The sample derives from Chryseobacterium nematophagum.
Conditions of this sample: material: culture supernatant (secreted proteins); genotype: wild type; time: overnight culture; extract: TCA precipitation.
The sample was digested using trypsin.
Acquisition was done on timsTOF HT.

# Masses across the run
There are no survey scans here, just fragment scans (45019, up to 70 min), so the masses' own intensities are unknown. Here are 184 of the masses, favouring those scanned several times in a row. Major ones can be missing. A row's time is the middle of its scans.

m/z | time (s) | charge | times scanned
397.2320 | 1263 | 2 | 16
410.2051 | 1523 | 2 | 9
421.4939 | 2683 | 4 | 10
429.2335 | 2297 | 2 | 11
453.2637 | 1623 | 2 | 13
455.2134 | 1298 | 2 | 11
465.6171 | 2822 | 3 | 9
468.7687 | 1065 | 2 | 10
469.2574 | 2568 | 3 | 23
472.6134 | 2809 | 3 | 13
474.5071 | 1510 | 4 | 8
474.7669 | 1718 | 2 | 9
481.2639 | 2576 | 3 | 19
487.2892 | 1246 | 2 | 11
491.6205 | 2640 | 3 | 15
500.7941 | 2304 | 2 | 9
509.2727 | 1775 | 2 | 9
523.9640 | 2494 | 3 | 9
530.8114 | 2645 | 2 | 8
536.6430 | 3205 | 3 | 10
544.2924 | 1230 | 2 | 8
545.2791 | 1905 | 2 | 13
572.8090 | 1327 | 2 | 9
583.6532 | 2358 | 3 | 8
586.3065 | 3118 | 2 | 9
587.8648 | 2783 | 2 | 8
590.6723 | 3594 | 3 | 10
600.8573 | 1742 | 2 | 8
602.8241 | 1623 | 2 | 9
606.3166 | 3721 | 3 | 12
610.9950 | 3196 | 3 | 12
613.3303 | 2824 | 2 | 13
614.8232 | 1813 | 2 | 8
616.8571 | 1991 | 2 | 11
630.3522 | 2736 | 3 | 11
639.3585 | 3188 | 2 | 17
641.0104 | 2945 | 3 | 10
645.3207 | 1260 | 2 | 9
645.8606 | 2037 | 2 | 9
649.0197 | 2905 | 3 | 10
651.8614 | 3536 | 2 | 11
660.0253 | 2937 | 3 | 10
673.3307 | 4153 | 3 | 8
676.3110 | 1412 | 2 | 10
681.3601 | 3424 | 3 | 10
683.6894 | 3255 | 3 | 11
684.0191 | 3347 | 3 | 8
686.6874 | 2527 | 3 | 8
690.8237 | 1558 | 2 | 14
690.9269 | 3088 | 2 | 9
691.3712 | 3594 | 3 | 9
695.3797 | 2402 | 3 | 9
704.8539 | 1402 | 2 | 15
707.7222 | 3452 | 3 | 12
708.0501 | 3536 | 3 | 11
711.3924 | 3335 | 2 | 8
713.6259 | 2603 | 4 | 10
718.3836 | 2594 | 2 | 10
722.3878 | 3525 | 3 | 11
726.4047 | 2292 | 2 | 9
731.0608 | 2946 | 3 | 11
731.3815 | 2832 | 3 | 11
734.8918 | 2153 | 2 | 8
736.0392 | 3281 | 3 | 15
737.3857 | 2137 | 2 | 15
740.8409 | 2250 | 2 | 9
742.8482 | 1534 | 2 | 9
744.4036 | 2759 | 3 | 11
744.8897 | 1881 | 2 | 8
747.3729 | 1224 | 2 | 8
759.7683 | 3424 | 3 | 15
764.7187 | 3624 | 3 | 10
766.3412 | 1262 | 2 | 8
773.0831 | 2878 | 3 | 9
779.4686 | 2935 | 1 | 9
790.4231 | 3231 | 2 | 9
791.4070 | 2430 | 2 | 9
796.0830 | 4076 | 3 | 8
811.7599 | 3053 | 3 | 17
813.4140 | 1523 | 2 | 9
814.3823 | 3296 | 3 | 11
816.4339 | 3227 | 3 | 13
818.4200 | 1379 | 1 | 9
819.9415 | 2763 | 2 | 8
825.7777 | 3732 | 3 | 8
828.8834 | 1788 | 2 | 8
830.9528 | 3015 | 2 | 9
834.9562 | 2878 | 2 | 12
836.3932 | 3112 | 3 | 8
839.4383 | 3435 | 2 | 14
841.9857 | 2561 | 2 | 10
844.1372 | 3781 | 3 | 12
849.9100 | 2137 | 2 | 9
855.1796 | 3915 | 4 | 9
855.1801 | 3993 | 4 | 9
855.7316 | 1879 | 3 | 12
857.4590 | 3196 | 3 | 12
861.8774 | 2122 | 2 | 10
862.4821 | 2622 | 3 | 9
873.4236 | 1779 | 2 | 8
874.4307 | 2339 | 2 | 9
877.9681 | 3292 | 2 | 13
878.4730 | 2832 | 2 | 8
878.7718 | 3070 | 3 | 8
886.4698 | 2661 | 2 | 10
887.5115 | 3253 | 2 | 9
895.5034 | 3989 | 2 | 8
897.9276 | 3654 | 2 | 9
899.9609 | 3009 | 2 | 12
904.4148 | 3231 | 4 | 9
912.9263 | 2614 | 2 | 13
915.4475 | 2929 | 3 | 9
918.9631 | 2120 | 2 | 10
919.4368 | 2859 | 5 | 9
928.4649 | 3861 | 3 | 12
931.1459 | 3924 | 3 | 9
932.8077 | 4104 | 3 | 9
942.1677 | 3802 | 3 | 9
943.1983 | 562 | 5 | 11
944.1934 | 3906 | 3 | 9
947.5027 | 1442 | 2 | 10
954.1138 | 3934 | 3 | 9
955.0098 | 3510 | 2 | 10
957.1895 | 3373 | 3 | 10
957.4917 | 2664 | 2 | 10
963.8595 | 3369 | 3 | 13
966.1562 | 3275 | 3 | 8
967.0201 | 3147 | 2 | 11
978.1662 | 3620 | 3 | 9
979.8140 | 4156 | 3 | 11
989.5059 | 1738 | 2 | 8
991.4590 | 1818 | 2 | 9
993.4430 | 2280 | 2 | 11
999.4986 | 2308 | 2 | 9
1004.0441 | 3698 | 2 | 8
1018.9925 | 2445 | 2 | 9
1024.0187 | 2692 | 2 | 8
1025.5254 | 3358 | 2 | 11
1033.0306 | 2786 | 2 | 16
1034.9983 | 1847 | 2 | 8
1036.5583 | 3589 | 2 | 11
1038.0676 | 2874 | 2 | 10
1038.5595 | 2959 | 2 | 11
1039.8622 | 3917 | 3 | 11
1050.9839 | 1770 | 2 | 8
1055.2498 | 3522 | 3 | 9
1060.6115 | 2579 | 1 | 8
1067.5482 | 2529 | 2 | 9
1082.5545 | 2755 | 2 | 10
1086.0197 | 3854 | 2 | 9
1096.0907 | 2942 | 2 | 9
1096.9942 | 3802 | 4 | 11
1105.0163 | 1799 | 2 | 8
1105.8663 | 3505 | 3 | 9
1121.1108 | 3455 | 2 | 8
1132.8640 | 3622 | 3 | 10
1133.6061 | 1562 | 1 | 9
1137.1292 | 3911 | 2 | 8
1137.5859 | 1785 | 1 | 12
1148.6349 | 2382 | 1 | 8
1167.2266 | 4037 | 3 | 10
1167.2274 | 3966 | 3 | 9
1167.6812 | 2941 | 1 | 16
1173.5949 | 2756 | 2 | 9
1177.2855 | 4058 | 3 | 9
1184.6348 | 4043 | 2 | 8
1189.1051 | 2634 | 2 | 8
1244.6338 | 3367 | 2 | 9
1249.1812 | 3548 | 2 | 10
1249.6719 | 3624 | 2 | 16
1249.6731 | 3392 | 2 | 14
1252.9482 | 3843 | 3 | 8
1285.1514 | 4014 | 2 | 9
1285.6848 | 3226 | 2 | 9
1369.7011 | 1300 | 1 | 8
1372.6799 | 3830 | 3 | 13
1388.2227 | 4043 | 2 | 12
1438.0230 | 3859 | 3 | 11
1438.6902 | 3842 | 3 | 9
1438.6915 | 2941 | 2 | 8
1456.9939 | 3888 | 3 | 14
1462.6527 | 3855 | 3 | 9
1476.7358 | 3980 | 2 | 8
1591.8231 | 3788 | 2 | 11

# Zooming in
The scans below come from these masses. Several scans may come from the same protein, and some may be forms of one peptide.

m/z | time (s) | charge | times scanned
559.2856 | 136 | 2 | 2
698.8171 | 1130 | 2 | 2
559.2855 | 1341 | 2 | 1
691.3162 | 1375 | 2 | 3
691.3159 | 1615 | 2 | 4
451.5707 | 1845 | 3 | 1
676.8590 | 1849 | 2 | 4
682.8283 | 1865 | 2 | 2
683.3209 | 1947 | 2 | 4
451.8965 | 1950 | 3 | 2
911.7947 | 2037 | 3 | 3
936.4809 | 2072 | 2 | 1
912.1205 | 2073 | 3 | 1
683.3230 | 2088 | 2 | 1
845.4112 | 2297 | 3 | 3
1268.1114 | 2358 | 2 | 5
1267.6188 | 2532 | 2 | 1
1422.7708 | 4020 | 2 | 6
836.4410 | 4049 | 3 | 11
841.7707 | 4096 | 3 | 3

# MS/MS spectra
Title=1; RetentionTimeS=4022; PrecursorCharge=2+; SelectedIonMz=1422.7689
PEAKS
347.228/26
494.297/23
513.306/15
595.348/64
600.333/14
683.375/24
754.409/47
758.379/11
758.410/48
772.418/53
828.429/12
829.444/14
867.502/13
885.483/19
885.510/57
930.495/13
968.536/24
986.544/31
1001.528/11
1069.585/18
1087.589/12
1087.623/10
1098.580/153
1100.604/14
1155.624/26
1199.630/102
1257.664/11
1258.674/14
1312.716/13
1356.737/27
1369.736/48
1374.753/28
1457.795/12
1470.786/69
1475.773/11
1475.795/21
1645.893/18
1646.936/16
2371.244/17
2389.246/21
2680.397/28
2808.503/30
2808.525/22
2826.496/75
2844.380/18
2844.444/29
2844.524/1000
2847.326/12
Suggested sequence: GATLIGSTALTTSTVTGLTPATAYTFTVK, probability 0.99
Peak annotations: 347.228: y3, 494.297: y4, 513.306: b6, 595.348: y5, 600.333: b7, 683.375: b8-18, 754.409: b9-18, 758.410: y6, 772.418: b9, 829.444: y7, 867.502: b10-18, 885.510: b10, 930.495: y8, 968.536: b11-18, 986.544: b11, 1001.528: y9, 1069.585: b12-18, 1087.589: b12, 1098.580: y10, 1199.630: y11, 1257.664: b14-18, 1258.674: b14-18 isotope, 1312.716: y12, 1356.737: b15-18, 1369.736: y13, 1374.753: b15, 1457.795: b16-18, 1470.786: y14, 1475.795: b16, 1645.893: b18, 2371.244: y24-18, 2389.246: y24, 2680.397: b28-18, 2844.524: p

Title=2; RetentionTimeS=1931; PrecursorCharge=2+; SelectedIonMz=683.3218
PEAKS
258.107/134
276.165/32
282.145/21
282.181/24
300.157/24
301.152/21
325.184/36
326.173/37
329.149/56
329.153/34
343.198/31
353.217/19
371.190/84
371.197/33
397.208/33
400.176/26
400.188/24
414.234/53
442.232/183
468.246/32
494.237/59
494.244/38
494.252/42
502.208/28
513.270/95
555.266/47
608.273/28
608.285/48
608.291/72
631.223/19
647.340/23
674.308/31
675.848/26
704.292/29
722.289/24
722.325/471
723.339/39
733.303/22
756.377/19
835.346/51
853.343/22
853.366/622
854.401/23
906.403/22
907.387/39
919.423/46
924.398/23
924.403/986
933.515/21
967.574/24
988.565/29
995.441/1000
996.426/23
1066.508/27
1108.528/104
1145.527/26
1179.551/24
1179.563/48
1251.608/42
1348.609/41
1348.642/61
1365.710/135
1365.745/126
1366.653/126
Suggested sequence: AN[Deamidated]ALAAMNNSMTR, probability 0.98
Peak annotations: 258.107: b3, 276.165: y2, 300.157: int. N[Deamidated]AL, 343.198: a4, 371.190: b4, 414.234: a5, 442.232: b5, 494.237: y4, 513.270: b6, 608.285: y5, 674.308: p-18^2+, 722.325: y6, 835.346: y7-18, 853.366: y7, 906.403: y8-18, 907.387: y8-17, 924.403: y8, 995.441: y9, 1108.528: y10, 1179.563: y11

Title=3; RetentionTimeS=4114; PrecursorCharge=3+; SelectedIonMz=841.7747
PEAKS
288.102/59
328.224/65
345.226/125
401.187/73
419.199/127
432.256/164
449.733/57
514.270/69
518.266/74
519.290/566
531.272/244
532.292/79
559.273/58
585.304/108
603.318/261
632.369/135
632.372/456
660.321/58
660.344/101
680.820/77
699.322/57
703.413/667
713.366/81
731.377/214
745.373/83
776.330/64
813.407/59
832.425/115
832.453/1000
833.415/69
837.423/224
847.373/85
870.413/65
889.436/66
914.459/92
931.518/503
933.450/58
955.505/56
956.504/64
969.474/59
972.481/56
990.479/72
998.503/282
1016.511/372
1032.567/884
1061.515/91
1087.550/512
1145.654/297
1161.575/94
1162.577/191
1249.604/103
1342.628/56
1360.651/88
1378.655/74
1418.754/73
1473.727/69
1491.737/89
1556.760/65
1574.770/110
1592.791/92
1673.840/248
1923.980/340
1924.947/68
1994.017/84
Suggested sequence: M[Oxidation]ASILAGATTTAGSEITVEALSSVAR, probability 0.99
Peak annotations: 288.102: b3-18, 345.226: y3, 401.187: b4-18, 419.199: b4, 432.256: y4, 514.270: b5-18, 519.290: y5, 585.304: b6-18, 603.318: b6, 632.372: y6, 660.344: b7, 703.413: y7, 713.366: b8-18, 731.377: b8, 832.425: b9, 832.453: y8, 931.518: y9, 1016.511: b11-18, 1032.567: y10, 1087.550: b12-18, 1145.654: y11, 1162.577: b13, 1249.604: b14, 1360.651: b15-18, 1378.655: b15, 1418.754: y14, 1473.727: b16-18, 1491.737: b16, 1574.770: b17-18, 1592.791: b17, 1673.840: b18-18

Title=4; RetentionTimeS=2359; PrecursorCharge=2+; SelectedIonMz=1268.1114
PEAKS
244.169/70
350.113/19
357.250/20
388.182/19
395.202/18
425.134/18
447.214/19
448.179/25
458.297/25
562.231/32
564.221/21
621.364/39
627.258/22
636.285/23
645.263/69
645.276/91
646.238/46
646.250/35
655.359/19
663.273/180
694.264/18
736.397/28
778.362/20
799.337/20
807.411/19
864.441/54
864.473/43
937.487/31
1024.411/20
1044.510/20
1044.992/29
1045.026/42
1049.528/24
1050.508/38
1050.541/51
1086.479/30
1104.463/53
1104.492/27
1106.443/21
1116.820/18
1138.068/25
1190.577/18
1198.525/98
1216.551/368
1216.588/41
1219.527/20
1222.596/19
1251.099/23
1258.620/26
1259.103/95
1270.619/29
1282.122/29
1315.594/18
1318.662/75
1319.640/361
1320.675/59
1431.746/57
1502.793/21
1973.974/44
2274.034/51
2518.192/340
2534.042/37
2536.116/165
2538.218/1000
Suggested sequence: TC[Carbamidomethyl]SVNTPTGN[Deamidated]AIPTANAGADYTIPK, probability 0.75; or TC[Carbamidomethyl]SVNTPTGNAIPTAN[Deamidated]AGADYTIPK, probability 0.15
Same sequence; the site is what is uncertain.
Peak annotations for the first candidate: 244.169: y2, 357.250: y3, 448.179: b4, 458.297: y4, 562.231: b5, 621.364: y5, 645.263: b6-18, 646.250: b6-17, 663.273: b6, 736.397: y6, 807.411: y7, 864.441: y8, 1044.510: y21^2+, 1049.528: y10, 1104.463: b11, 1259.103: p-18^2+, 1318.662: y13, 1431.746: y14, 1502.793: y15, 1973.974: y20, 2274.034: b23-18

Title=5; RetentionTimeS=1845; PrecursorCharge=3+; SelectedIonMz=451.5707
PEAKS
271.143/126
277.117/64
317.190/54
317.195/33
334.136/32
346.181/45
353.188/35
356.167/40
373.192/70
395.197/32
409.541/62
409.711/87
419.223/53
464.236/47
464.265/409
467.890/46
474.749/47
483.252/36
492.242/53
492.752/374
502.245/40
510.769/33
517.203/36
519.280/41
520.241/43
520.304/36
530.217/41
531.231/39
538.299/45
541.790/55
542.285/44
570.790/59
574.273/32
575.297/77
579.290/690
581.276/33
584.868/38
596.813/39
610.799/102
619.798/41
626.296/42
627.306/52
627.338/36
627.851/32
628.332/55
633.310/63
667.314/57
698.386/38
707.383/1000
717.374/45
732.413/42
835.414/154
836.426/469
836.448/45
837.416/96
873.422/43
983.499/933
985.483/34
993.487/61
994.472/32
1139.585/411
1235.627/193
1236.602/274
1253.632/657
Suggested sequence: VNGVFEKDFAAR, probability 0.99
Peak annotations: 271.143: b3, 277.117: int. FE, 317.195: y3, 353.188: b4-17, 409.711: y7-18^2+, 464.265: y4, 483.252: y8-18^2+, 492.242: y8^2+, 520.241: int. FEKD, 541.790: y9^2+, 579.290: y5, 581.276: b11-17^2+, 627.306: y11^2+, 707.383: y6, 836.426: y7, 983.499: y8, 1139.585: y10, 1235.627: y11-18, 1236.602: y11-17, 1253.632: y11

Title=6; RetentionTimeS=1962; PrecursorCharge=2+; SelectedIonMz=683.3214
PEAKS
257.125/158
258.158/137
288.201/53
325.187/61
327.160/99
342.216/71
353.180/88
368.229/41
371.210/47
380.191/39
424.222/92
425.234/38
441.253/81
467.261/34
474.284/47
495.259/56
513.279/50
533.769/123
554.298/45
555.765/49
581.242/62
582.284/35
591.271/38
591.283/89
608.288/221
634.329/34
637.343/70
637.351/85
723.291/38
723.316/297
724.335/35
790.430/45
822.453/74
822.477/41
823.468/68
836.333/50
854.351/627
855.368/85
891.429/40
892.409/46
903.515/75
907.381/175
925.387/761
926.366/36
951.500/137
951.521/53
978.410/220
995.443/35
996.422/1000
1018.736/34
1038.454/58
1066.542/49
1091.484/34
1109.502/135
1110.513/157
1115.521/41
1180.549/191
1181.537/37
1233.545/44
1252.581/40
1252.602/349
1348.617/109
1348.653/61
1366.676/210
Suggested sequence: ANALAAMN[Deamidated]NSMTR, probability 0.95
Peak annotations: 257.125: b3, 258.158: y2-18, 353.180: b4-17, 424.222: b5-17, 441.253: b5, 495.259: b6-17, 608.288: y5, 723.316: y6, 836.333: y7-18, 854.351: y7, 855.368: b9-17, 907.381: y8-18, 925.387: y8, 978.410: y9-18, 996.422: y9, 1091.484: y10-18, 1109.502: y10, 1110.513: y10 isotope, 1180.549: y11

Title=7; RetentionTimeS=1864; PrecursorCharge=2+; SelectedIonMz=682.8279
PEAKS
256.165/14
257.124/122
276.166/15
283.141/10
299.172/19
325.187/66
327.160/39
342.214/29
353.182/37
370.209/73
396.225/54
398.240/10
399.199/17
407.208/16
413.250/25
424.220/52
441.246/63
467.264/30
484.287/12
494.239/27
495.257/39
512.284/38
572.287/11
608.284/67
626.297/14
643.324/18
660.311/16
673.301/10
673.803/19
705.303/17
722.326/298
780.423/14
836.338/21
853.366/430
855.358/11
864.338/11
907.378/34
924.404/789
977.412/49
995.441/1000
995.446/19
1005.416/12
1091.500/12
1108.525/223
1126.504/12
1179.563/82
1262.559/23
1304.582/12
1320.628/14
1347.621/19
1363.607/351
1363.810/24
Against scan 6, the neutral mass is about 0.99 Da lighter. Shared peaks include scan 6's b3, b5 and y5. Moved by the same mass: scan 6's y6 to 722.326, y7 to 853.366, y8 to 924.404, y9 to 995.441, y10 to 1108.525.
Suggested sequence: ANALAAMNNSMTR, probability 0.99
Peak annotations: 256.165: int. ALA, 257.124: b3, 276.166: y2, 299.172: int. NAL, 342.214: a4, 353.182: b4-17, 370.209: b4, 407.208: y3, 413.250: a5, 424.220: b5-17, 441.246: b5, 484.287: a6, 494.239: y4, 495.257: b6-17, 512.284: b6, 608.284: y5, 626.297: b7-17, 643.324: b7, 705.303: y6-17, 722.326: y6, 836.338: y7-17, 853.366: y7, 907.378: y8-17, 924.404: y8, 995.441: y9, 1091.500: y10-17, 1108.525: y10, 1179.563: y11

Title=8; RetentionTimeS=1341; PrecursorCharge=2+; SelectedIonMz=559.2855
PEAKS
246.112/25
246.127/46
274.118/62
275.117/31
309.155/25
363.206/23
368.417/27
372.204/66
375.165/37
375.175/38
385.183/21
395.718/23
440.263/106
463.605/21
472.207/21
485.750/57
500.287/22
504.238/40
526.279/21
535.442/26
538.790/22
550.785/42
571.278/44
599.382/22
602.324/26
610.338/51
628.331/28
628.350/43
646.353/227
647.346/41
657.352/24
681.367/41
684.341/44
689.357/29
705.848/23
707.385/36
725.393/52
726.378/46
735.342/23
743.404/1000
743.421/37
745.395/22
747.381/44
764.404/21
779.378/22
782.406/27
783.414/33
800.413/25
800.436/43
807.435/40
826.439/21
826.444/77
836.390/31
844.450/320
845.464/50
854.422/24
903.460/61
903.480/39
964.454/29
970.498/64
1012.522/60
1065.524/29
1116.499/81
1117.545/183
Suggested sequence: SWTPSTSPVR, probability 0.90
Peak annotations: 246.127: a2, 274.118: b2, 372.204: y7^2+, 375.165: b3, 440.263: y4-18, 646.353: y6, 725.393: y7-18, 726.378: y7-17, 743.404: y7, 826.439: y8-18, 844.450: y8, 1012.522: y9-18

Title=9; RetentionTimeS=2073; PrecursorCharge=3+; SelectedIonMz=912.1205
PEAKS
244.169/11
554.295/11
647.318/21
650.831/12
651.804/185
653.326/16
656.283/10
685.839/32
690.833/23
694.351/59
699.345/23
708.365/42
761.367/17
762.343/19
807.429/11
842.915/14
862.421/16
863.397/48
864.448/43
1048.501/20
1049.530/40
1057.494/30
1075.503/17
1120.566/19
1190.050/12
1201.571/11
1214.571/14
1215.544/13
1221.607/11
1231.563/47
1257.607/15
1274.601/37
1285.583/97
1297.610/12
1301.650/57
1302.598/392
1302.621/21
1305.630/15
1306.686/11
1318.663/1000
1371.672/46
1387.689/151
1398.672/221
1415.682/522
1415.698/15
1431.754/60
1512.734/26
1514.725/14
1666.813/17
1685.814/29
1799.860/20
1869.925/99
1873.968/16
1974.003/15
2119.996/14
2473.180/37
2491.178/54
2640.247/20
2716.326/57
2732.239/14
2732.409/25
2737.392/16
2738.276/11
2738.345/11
Suggested sequence: AKTC[Carbamidomethyl]SVNTPTGNAIPTANAGADYTIPK with an M+1 precursor, probability 0.90
Peak annotations: 244.169: y2, 554.295: int. PTGNAI, 647.318: b6, 650.831: y13-18^2+, 651.804: b13^2+, 699.345: b14-18^2+, 761.367: b7, 807.429: y7, 842.915: b17^2+, 862.421: b8, 864.448: y8, 1048.501: b22-17^2+, 1049.530: y10, 1120.566: y11, 1214.571: b12-17, 1221.607: y12, 1231.563: b12, 1285.583: b13-17, 1301.650: y13-17, 1302.621: b13, 1318.663: y13, 1398.672: b14-17, 1415.698: b14, 1431.754: y14, 1512.734: b15, 1666.813: b17-18, 1869.925: b19, 2473.180: b25-17

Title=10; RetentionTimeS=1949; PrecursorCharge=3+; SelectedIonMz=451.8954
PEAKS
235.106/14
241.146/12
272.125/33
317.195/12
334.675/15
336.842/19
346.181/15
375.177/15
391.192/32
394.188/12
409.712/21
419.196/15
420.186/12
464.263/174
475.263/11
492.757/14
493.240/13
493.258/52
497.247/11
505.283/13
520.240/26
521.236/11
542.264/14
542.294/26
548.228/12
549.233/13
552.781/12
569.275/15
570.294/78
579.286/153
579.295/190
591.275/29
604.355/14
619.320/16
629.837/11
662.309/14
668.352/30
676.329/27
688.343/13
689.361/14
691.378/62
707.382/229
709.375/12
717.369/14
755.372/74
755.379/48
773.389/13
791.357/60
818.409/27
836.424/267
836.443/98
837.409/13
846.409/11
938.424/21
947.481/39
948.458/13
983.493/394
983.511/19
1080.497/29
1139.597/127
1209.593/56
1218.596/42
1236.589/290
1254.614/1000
Relative to scan 5, the neutral mass is about 0.97 Da heavier. Shared peaks include that scan's y3, y4, y5, y6, y7, y8 and y10. Shifted by that mass: that scan's b3 to 272.125, y11 to 1254.614.
Suggested sequence: VN[Deamidated]GVFEKDFAAR, probability 0.95
Peak annotations: 272.125: b3, 317.195: y3, 409.712: y7-18^2+, 464.263: y4, 520.240: int. FEKD, 570.294: y10^2+, 579.286: y5, 689.361: y6-18, 707.382: y6, 818.409: y7-18, 836.424: y7, 983.493: y8, 1139.597: y10, 1236.589: y11-18, 1254.614: y11

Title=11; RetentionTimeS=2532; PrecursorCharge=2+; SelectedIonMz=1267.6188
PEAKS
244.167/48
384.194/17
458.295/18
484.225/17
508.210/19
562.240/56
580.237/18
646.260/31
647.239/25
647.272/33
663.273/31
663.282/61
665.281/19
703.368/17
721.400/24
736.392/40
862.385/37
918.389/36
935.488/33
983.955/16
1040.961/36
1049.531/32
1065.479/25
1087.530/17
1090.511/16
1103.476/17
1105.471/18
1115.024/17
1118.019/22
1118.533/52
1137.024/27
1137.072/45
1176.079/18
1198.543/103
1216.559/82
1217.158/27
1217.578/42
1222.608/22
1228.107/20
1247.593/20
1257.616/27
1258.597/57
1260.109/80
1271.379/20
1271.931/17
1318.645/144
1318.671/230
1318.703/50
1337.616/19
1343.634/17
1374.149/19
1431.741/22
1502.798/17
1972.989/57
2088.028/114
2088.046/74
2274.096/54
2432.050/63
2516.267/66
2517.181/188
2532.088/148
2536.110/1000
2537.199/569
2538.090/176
Suggested sequence: TC[Carbamidomethyl]SVNTPTGNAIPTANAGADYTIPK, probability 0.99
Peak annotations: 244.167: y2, 458.295: y4, 562.240: b5, 646.260: b6-17, 663.273: b6, 736.392: y6, 918.389: b9, 935.488: y9, 1049.531: y10, 1103.476: b11, 1137.072: y23^2+, 1198.543: b12-18, 1216.559: b12, 1258.597: p-18^2+, 1318.671: y13, 1431.741: y14, 1502.798: y15, 1972.989: y20

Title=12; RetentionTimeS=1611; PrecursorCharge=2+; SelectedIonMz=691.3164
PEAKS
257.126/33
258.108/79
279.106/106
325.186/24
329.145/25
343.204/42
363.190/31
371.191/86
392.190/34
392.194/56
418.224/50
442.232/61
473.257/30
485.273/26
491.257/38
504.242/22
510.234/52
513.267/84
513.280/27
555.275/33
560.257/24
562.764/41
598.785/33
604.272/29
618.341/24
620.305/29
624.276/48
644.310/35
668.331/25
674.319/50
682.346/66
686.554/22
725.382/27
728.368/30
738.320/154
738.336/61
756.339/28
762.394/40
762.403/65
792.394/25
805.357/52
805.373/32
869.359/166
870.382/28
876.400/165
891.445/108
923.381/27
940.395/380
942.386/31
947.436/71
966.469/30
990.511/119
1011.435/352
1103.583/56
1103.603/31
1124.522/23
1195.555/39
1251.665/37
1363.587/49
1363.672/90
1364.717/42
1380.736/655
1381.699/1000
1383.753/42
Relative to scan 2, this peptide measures about 15.99 Da heavier. Recurring here: scan 2's b3, b4, b5 and b6. Moved by the same mass: that scan's y4 to 510.234, y5 to 624.276, y6 to 738.320, y7 to 869.359, y8 to 940.395.
Suggested sequence: AN[Deamidated]ALAAMNNSM[Oxidation]TR, probability 0.98
Peak annotations: 258.108: b3, 371.191: b4, 442.232: b5, 485.273: a6, 510.234: y4, 513.267: b6, 562.764: y10^2+, 624.276: y5, 644.310: b7, 674.319: y6-64, 738.320: y6, 805.357: y7-64, 869.359: y7, 876.400: y8-64, 923.381: y8-17, 940.395: y8, 947.436: y9-64, 1011.435: y9, 1124.522: y10, 1195.555: y11

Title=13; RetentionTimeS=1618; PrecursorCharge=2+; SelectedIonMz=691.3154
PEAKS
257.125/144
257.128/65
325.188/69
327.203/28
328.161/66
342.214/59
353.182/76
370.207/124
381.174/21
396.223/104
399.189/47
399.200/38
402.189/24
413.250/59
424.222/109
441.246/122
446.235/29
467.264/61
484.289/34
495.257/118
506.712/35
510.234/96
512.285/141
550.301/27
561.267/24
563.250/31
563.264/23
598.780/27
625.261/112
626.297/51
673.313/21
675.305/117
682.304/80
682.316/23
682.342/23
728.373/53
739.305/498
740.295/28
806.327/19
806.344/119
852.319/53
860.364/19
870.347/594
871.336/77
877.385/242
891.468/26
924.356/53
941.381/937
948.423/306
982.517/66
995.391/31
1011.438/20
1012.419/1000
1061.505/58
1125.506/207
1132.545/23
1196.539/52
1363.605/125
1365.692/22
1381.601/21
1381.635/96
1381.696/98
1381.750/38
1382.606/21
Against scan 6, the neutral mass is about 15.99 Da heavier. Recurring here: that scan's b3 and b5. Shifted by that mass: scan 6's y6 to 739.305, y7 to 870.347, y8 to 941.381, y9 to 1012.419, y10 to 1125.506.
Suggested sequence: ANALAAMNN[Deamidated]SM[Oxidation]TR, probability 0.98
Peak annotations: 257.125: b3, 327.203: int. ALAA, 342.214: a4, 353.182: b4-17, 370.207: b4, 413.250: a5, 424.222: b5-17, 441.246: b5, 446.235: y4-64, 484.289: a6, 495.257: b6-17, 506.712: y9^2+, 510.234: y4, 512.285: b6, 561.267: y5-64, 563.250: y10^2+, 598.780: y11^2+, 625.261: y5, 626.297: b7-17, 675.305: y6-64, 682.304: p-18^2+, 739.305: y6, 806.344: y7-64, 870.347: y7, 877.385: y8-64, 924.356: y8-17, 941.381: y8, 948.423: y9-64, 995.391: y9-17, 1012.419: y9, 1061.505: y10-64, 1125.506: y10, 1132.545: y11-64, 1196.539: y11

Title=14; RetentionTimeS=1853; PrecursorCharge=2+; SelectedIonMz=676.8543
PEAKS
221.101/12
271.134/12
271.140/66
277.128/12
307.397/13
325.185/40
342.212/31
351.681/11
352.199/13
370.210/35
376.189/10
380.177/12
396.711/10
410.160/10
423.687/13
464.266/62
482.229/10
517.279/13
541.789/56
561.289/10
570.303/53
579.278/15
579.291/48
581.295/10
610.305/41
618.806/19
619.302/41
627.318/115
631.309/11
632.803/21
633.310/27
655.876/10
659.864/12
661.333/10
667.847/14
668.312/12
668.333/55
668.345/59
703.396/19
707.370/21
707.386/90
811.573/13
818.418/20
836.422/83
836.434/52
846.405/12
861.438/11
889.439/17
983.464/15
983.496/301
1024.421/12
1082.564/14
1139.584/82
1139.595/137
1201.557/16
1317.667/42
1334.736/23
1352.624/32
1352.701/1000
Same neutral mass as scan 5, at another charge and at about the same time. Shared peaks include scan 5's y4, y5, y6, y7, y8, y9^2+, y10 and y11^2+.
Suggested sequence: VNGVFEKDFAAR, probability 0.99
Peak annotations: 271.140: b3, 342.212: a4, 352.199: b4-18, 370.210: b4, 376.189: int. VFE, 464.266: y4, 517.279: b5, 541.789: y9^2+, 570.303: y10^2+, 579.291: y5, 618.806: y11-17^2+, 627.318: y11^2+, 667.847: p-18^2+, 668.333: p-17^2+, 707.386: y6, 818.418: y7-18, 836.422: y7, 889.439: b8, 983.496: y8, 1082.564: y9, 1139.584: y10, 1352.701: p

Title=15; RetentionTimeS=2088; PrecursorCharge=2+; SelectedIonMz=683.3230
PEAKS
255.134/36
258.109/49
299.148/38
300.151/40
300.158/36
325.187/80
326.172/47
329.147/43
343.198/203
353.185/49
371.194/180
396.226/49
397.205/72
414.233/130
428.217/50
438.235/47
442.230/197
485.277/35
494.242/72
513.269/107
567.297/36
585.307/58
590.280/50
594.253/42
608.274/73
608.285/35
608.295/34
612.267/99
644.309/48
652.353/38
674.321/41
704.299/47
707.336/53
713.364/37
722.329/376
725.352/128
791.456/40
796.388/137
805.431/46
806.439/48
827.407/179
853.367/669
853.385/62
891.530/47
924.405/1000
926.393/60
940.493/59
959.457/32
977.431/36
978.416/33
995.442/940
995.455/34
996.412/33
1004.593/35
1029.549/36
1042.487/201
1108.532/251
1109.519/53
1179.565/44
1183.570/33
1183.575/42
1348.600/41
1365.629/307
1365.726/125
The same precursor as scan 2, but 3 min later. The peaks in common include that scan's y4, y5, y6, y7, y8, y9, y10 and y11.
Suggested sequence: AN[Deamidated]ALAAMNNSMTR, probability 0.98
Peak annotations: 258.109: b3, 300.158: int. N[Deamidated]AL, 343.198: a4, 353.185: b4-18, 371.194: b4, 414.233: a5, 442.230: b5, 485.277: a6, 494.242: y4, 513.269: b6, 590.280: y11^2+, 608.285: y5, 644.309: b7, 722.329: y6, 853.367: y7, 924.405: y8, 977.431: y9-18, 978.416: y9-17, 995.442: y9, 1108.532: y10, 1179.565: y11, 1365.629: p

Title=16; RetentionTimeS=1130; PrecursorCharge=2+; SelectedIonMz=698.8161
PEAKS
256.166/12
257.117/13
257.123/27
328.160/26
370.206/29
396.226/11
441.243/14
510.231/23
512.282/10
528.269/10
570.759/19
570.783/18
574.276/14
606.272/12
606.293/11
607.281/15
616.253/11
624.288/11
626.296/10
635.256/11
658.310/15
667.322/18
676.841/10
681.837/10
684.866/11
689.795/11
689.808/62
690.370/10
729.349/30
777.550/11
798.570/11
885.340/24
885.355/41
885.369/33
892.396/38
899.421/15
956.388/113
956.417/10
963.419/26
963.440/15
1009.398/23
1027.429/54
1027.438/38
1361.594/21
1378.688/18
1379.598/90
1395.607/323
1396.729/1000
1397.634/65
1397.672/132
Against scan 13, this peptide measures about 15.00 Da heavier. Recurring here: that scan's b3, b4, b5, b6 and y4. Shifted by that mass, divided by the ion's charge: that scan's y7 to 885.355, y8 to 956.388, y9 to 1027.429, y10^2+ to 570.759, y11^2+ to 606.272.
Suggested sequence: ANALAAM[Oxidation]NNSM[Oxidation]TR, probability 0.99
Peak annotations: 257.123: b3, 370.206: b4, 441.243: b5, 510.231: y4, 512.282: b6, 570.759: y10^2+, 574.276: y11-64^2+, 606.272: y11^2+, 689.808: p-18^2+, 885.355: y7, 956.388: y8, 956.417: b10-18, 1027.429: y9

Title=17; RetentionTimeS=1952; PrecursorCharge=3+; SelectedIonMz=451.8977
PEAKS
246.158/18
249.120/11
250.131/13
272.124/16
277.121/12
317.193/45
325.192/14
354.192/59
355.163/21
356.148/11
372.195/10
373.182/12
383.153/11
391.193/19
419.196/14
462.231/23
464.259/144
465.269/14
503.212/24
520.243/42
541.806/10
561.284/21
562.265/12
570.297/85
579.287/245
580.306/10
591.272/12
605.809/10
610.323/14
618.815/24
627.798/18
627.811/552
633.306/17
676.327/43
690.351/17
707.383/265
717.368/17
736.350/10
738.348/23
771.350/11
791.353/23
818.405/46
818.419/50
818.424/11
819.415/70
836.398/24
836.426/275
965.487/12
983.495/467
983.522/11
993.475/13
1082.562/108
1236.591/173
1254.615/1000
Same precursor as scan 10 and at about the same time. Shared peaks include that scan's y3, y4, y5, y6, y7, y8, y10^2+ and y11.
Suggested sequence: VN[Deamidated]GVFEKDFAAR, probability 0.99
Peak annotations: 246.158: y2, 272.124: b3, 317.193: y3, 354.192: y6^2+, 462.231: int. KDFA, 464.259: y4, 520.243: int. FEKD, 562.265: y5-17, 570.297: y10^2+, 579.287: y5, 627.811: y11^2+, 690.351: y6-17, 707.383: y6, 818.419: y7-18, 836.426: y7, 965.487: y8-18, 983.495: y8, 1082.562: y9, 1236.591: y11-18, 1254.615: y11

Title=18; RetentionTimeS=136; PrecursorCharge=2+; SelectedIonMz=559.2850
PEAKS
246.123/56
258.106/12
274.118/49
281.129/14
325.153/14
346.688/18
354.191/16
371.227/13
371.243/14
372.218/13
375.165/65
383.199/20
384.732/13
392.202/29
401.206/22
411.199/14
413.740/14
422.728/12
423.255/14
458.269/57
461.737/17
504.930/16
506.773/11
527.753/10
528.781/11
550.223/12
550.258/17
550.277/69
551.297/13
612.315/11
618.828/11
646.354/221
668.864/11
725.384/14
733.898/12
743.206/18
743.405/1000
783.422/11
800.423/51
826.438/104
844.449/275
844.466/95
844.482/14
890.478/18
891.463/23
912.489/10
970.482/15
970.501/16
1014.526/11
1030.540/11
The same precursor as scan 8, but 20 min earlier. Recurring here: that scan's b2, b3, y6, y7 and y8.
Suggested sequence: SWTPSTSPVR, probability 0.99
Peak annotations: 246.123: a2, 274.118: b2, 371.243: y3, 375.165: b3, 422.728: y8^2+, 458.269: y4, 506.773: y9-18^2+, 550.277: p-18^2+, 646.354: y6, 725.384: y7-18, 743.405: y7, 826.438: y8-18, 844.449: y8, 1030.540: y9

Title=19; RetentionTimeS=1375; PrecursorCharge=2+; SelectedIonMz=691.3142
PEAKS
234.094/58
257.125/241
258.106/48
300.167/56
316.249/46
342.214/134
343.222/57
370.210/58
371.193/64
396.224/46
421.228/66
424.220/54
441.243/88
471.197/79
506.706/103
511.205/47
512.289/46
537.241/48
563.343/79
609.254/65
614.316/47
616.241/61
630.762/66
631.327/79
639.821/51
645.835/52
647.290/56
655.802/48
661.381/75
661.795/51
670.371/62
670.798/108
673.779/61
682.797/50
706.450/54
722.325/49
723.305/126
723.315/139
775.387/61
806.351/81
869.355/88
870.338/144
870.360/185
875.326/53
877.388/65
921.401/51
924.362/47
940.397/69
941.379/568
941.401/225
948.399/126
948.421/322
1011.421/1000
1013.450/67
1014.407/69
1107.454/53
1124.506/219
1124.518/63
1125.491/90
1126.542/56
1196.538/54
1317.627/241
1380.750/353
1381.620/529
Same precursor as scan 13, but 4 min earlier. A modification may sit on another residue here, which would move the fragments between the two sites. Recurring here: that scan's b4, b5, b6, y7, y8, y9^2+, y10 and y11.
Suggested sequence: ANALAAM[Oxidation]NN[Deamidated]SMTR, probability 0.70; or ANALAAM[Oxidation]N[Deamidated]NSMTR, probability 0.20
Same sequence; the site is what is uncertain.
Peak annotations for the first candidate: 257.125: b3, 342.214: a4, 370.210: b4, 424.220: b5-17, 441.243: b5, 471.197: y8^2+, 506.706: y9^2+, 512.289: b6, 647.290: y12-17^2+, 655.802: y12^2+, 682.797: p-17^2+, 723.305: y6, 870.338: y7, 924.362: y8-17, 941.379: y8, 948.421: y9-64, 1125.491: y10, 1196.538: y11, 1381.620: p

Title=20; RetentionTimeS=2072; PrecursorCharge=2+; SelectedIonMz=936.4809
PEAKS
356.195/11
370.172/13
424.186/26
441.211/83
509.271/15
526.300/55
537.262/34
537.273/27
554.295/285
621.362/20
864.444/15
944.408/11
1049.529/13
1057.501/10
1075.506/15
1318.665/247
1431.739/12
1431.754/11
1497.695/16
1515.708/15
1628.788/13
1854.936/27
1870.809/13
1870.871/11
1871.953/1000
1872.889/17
Relative to scan 11, the neutral mass is about 662.28 Da lighter. The peaks in common include that scan's y10, y13 and y14. Moved by the same mass: scan 11's b11 to 441.211 (b5 here), b12 to 554.295 (b6 here).
Suggested sequence: PTGNAIPTANAGADYTIPK, probability 0.90
Peak annotations: 356.195: int. GNAI, 370.172: b4, 424.186: b5-17, 441.211: b5, 526.300: a6, 537.262: b6-17, 554.295: b6, 621.362: y5, 864.444: y8, 1049.529: y10, 1318.665: y13, 1431.754: y14, 1497.695: b16-18, 1515.708: b16, 1628.788: b17, 1871.953: p

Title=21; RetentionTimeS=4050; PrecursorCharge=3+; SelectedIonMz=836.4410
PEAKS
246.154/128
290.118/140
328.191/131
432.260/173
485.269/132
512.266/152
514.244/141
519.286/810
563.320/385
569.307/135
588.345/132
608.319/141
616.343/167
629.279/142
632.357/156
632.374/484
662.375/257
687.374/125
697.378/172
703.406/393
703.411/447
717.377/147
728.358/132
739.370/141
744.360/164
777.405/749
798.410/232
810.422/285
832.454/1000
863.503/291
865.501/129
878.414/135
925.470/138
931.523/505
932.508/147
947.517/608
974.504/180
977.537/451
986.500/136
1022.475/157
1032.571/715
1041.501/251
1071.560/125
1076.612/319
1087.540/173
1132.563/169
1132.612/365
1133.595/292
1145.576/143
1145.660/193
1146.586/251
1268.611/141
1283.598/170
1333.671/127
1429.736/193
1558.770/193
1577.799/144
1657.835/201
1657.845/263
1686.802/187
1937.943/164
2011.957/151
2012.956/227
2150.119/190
Compared with scan 3, this peptide measures about 16.00 Da lighter. Shared peaks include that scan's y4, y5, y6, y7, y8, y9, y10 and y11. Shifted by that mass: scan 3's b13 to 1146.586.
Suggested sequence: MASILAGATTTAGSEITVEALSSVAR, probability 0.90
Peak annotations: 246.154: y2, 290.118: b3, 432.260: y4, 519.286: y5, 569.307: b6-18, 632.374: y6, 697.378: b8-18, 703.411: y7, 832.454: y8, 931.523: y9, 1032.571: y10, 1071.560: b12-18, 1145.660: y11, 1146.586: b13, 1558.770: b17-18, 1657.845: b18-18

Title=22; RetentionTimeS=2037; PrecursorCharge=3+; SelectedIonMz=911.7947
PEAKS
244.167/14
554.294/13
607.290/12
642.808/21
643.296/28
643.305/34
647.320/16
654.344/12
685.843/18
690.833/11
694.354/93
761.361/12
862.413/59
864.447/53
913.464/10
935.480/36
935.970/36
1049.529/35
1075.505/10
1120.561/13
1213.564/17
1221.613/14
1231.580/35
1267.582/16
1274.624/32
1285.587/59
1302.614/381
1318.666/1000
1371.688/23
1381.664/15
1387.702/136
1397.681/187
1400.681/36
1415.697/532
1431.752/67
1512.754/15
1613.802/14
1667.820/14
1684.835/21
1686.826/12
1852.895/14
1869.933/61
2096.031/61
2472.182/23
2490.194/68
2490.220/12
Relative to scan 11, this peptide measures about 199.14 Da heavier. Recurring here: scan 11's y2, y9, y10, y13 and y14. Shifted by that mass: scan 11's b5 to 761.361 (b7 here), b6 to 862.413 (b8 here), b11 to 1302.614 (b13 here), b12 to 1415.697 (b14 here).
Suggested sequence: AKTC[Carbamidomethyl]SVNTPTGNAIPTANAGADYTIPK, probability 0.90
Peak annotations: 244.167: y2, 554.294: int. PTGNAI, 607.290: b12-18^2+, 642.808: b13-18^2+, 643.296: b13-17^2+, 647.320: b6, 761.361: b7, 862.413: b8, 864.447: y8, 935.480: y9, 1049.529: y10, 1120.561: y11, 1213.564: b12-18, 1221.613: y12, 1231.580: b12, 1274.624: a13, 1285.587: b13-17, 1302.614: b13, 1318.666: y13, 1387.702: a14, 1397.681: b14-18, 1415.697: b14, 1431.752: y14, 1512.754: b15, 1613.802: b16, 1667.820: b17-17, 1684.835: b17, 1852.895: b19-17, 1869.933: b19, 2472.182: b25-18, 2490.194: b25

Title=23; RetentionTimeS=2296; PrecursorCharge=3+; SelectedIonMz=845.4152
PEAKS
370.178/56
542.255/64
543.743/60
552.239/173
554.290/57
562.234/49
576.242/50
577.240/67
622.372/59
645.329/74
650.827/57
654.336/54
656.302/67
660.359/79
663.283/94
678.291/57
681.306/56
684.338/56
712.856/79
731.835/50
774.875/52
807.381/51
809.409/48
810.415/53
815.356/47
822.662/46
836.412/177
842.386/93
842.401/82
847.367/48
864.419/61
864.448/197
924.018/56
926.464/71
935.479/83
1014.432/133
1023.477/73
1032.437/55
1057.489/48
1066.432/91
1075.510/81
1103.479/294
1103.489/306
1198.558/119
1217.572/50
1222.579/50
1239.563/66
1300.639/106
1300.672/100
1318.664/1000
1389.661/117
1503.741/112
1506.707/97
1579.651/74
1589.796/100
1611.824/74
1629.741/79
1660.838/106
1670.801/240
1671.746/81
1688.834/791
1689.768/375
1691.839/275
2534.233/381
The same neutral mass as scan 11, at another charge, but 4 min earlier. The peaks in common include scan 11's b5, b6, b11, y9 and y13.
Suggested sequence: TC[Carbamidomethyl]SVNTPTGNAIPTANAGADYTIPK, probability 0.90
Peak annotations: 554.290: int. PTGNAI, 562.234: b5, 650.827: y13-18^2+, 663.283: b6, 864.448: y8, 935.479: y9, 1014.432: b10-18, 1032.437: b10, 1103.479: b11, 1198.558: b12-18, 1300.639: y13-18, 1318.664: y13, 1670.801: b17, 2534.233: p

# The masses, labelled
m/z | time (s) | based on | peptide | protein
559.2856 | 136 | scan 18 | SWTPSTSPVR | T9SS C-terminal target domain-containing protein (A0A3M7LD22)
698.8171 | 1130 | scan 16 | ANALAAM[Oxidation]NNSM[Oxidation]TR | T9SS C-terminal target domain-containing protein (A0A3M7LD22)
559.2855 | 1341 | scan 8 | SWTPSTSPVR | T9SS C-terminal target domain-containing protein (A0A3M7LD22)
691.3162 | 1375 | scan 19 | ANALAAM[Oxidation]NN[Deamidated]SMTR (site uncertain) | T9SS C-terminal target domain-containing protein (A0A3M7LD22)
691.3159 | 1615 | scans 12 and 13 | AN[Deamidated]ALAAMNNSM[Oxidation]TR | T9SS C-terminal target domain-containing protein (A0A3M7LD22)
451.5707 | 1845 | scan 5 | VNGVFEKDFAAR | T9SS C-terminal target domain-containing protein (A0A3M7LD22)
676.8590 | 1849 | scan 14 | VNGVFEKDFAAR | T9SS C-terminal target domain-containing protein (A0A3M7LD22)
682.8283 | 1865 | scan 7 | ANALAAMNNSMTR | T9SS C-terminal target domain-containing protein (A0A3M7LD22)
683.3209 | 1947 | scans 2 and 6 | AN[Deamidated]ALAAMNNSMTR | T9SS C-terminal target domain-containing protein (A0A3M7LD22)
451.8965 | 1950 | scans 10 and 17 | VN[Deamidated]GVFEKDFAAR | T9SS C-terminal target domain-containing protein (A0A3M7LD22)
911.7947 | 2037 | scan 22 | AKTC[Carbamidomethyl]SVNTPTGNAIPTANAGADYTIPK | T9SS C-terminal target domain-containing protein (A0A3M7LD22)
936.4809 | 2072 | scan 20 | PTGNAIPTANAGADYTIPK | T9SS C-terminal target domain-containing protein (A0A3M7LD22)
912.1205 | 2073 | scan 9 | AKTC[Carbamidomethyl]SVNTPTGNAIPTANAGADYTIPK with an M+1 precursor | T9SS C-terminal target domain-containing protein (A0A3M7LD22)
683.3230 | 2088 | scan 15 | AN[Deamidated]ALAAMNNSMTR | T9SS C-terminal target domain-containing protein (A0A3M7LD22)
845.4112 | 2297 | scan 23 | TC[Carbamidomethyl]SVNTPTGNAIPTANAGADYTIPK | T9SS C-terminal target domain-containing protein (A0A3M7LD22)
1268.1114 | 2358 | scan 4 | TC[Carbamidomethyl]SVNTPTGN[Deamidated]AIPTANAGADYTIPK (site uncertain) | T9SS C-terminal target domain-containing protein (A0A3M7LD22)
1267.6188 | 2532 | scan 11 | TC[Carbamidomethyl]SVNTPTGNAIPTANAGADYTIPK | T9SS C-terminal target domain-containing protein (A0A3M7LD22)
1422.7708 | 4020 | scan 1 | GATLIGSTALTTSTVTGLTPATAYTFTVK | T9SS C-terminal target domain-containing protein (A0A3M7LD22)
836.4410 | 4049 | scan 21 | MASILAGATTTAGSEITVEALSSVAR | T9SS C-terminal target domain-containing protein (A0A3M7LD22)
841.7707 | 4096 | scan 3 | M[Oxidation]ASILAGATTTAGSEITVEALSSVAR | T9SS C-terminal target domain-containing protein (A0A3M7LD22)

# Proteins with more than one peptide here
- Scans 1, 2, 3, 4, 5, 6, 7, 8, 9, 10, 11, 12, 13, 14, 15, 16, 17, 18, 19, 20, 21, 22 and 23: 8 peptides of T9SS C-terminal target domain-containing protein (D1632_11050, A0A3M7LD22). These scans cover residues 219-243, 404-430, 481-490, 495-520 and 695-723 of its 975 residues.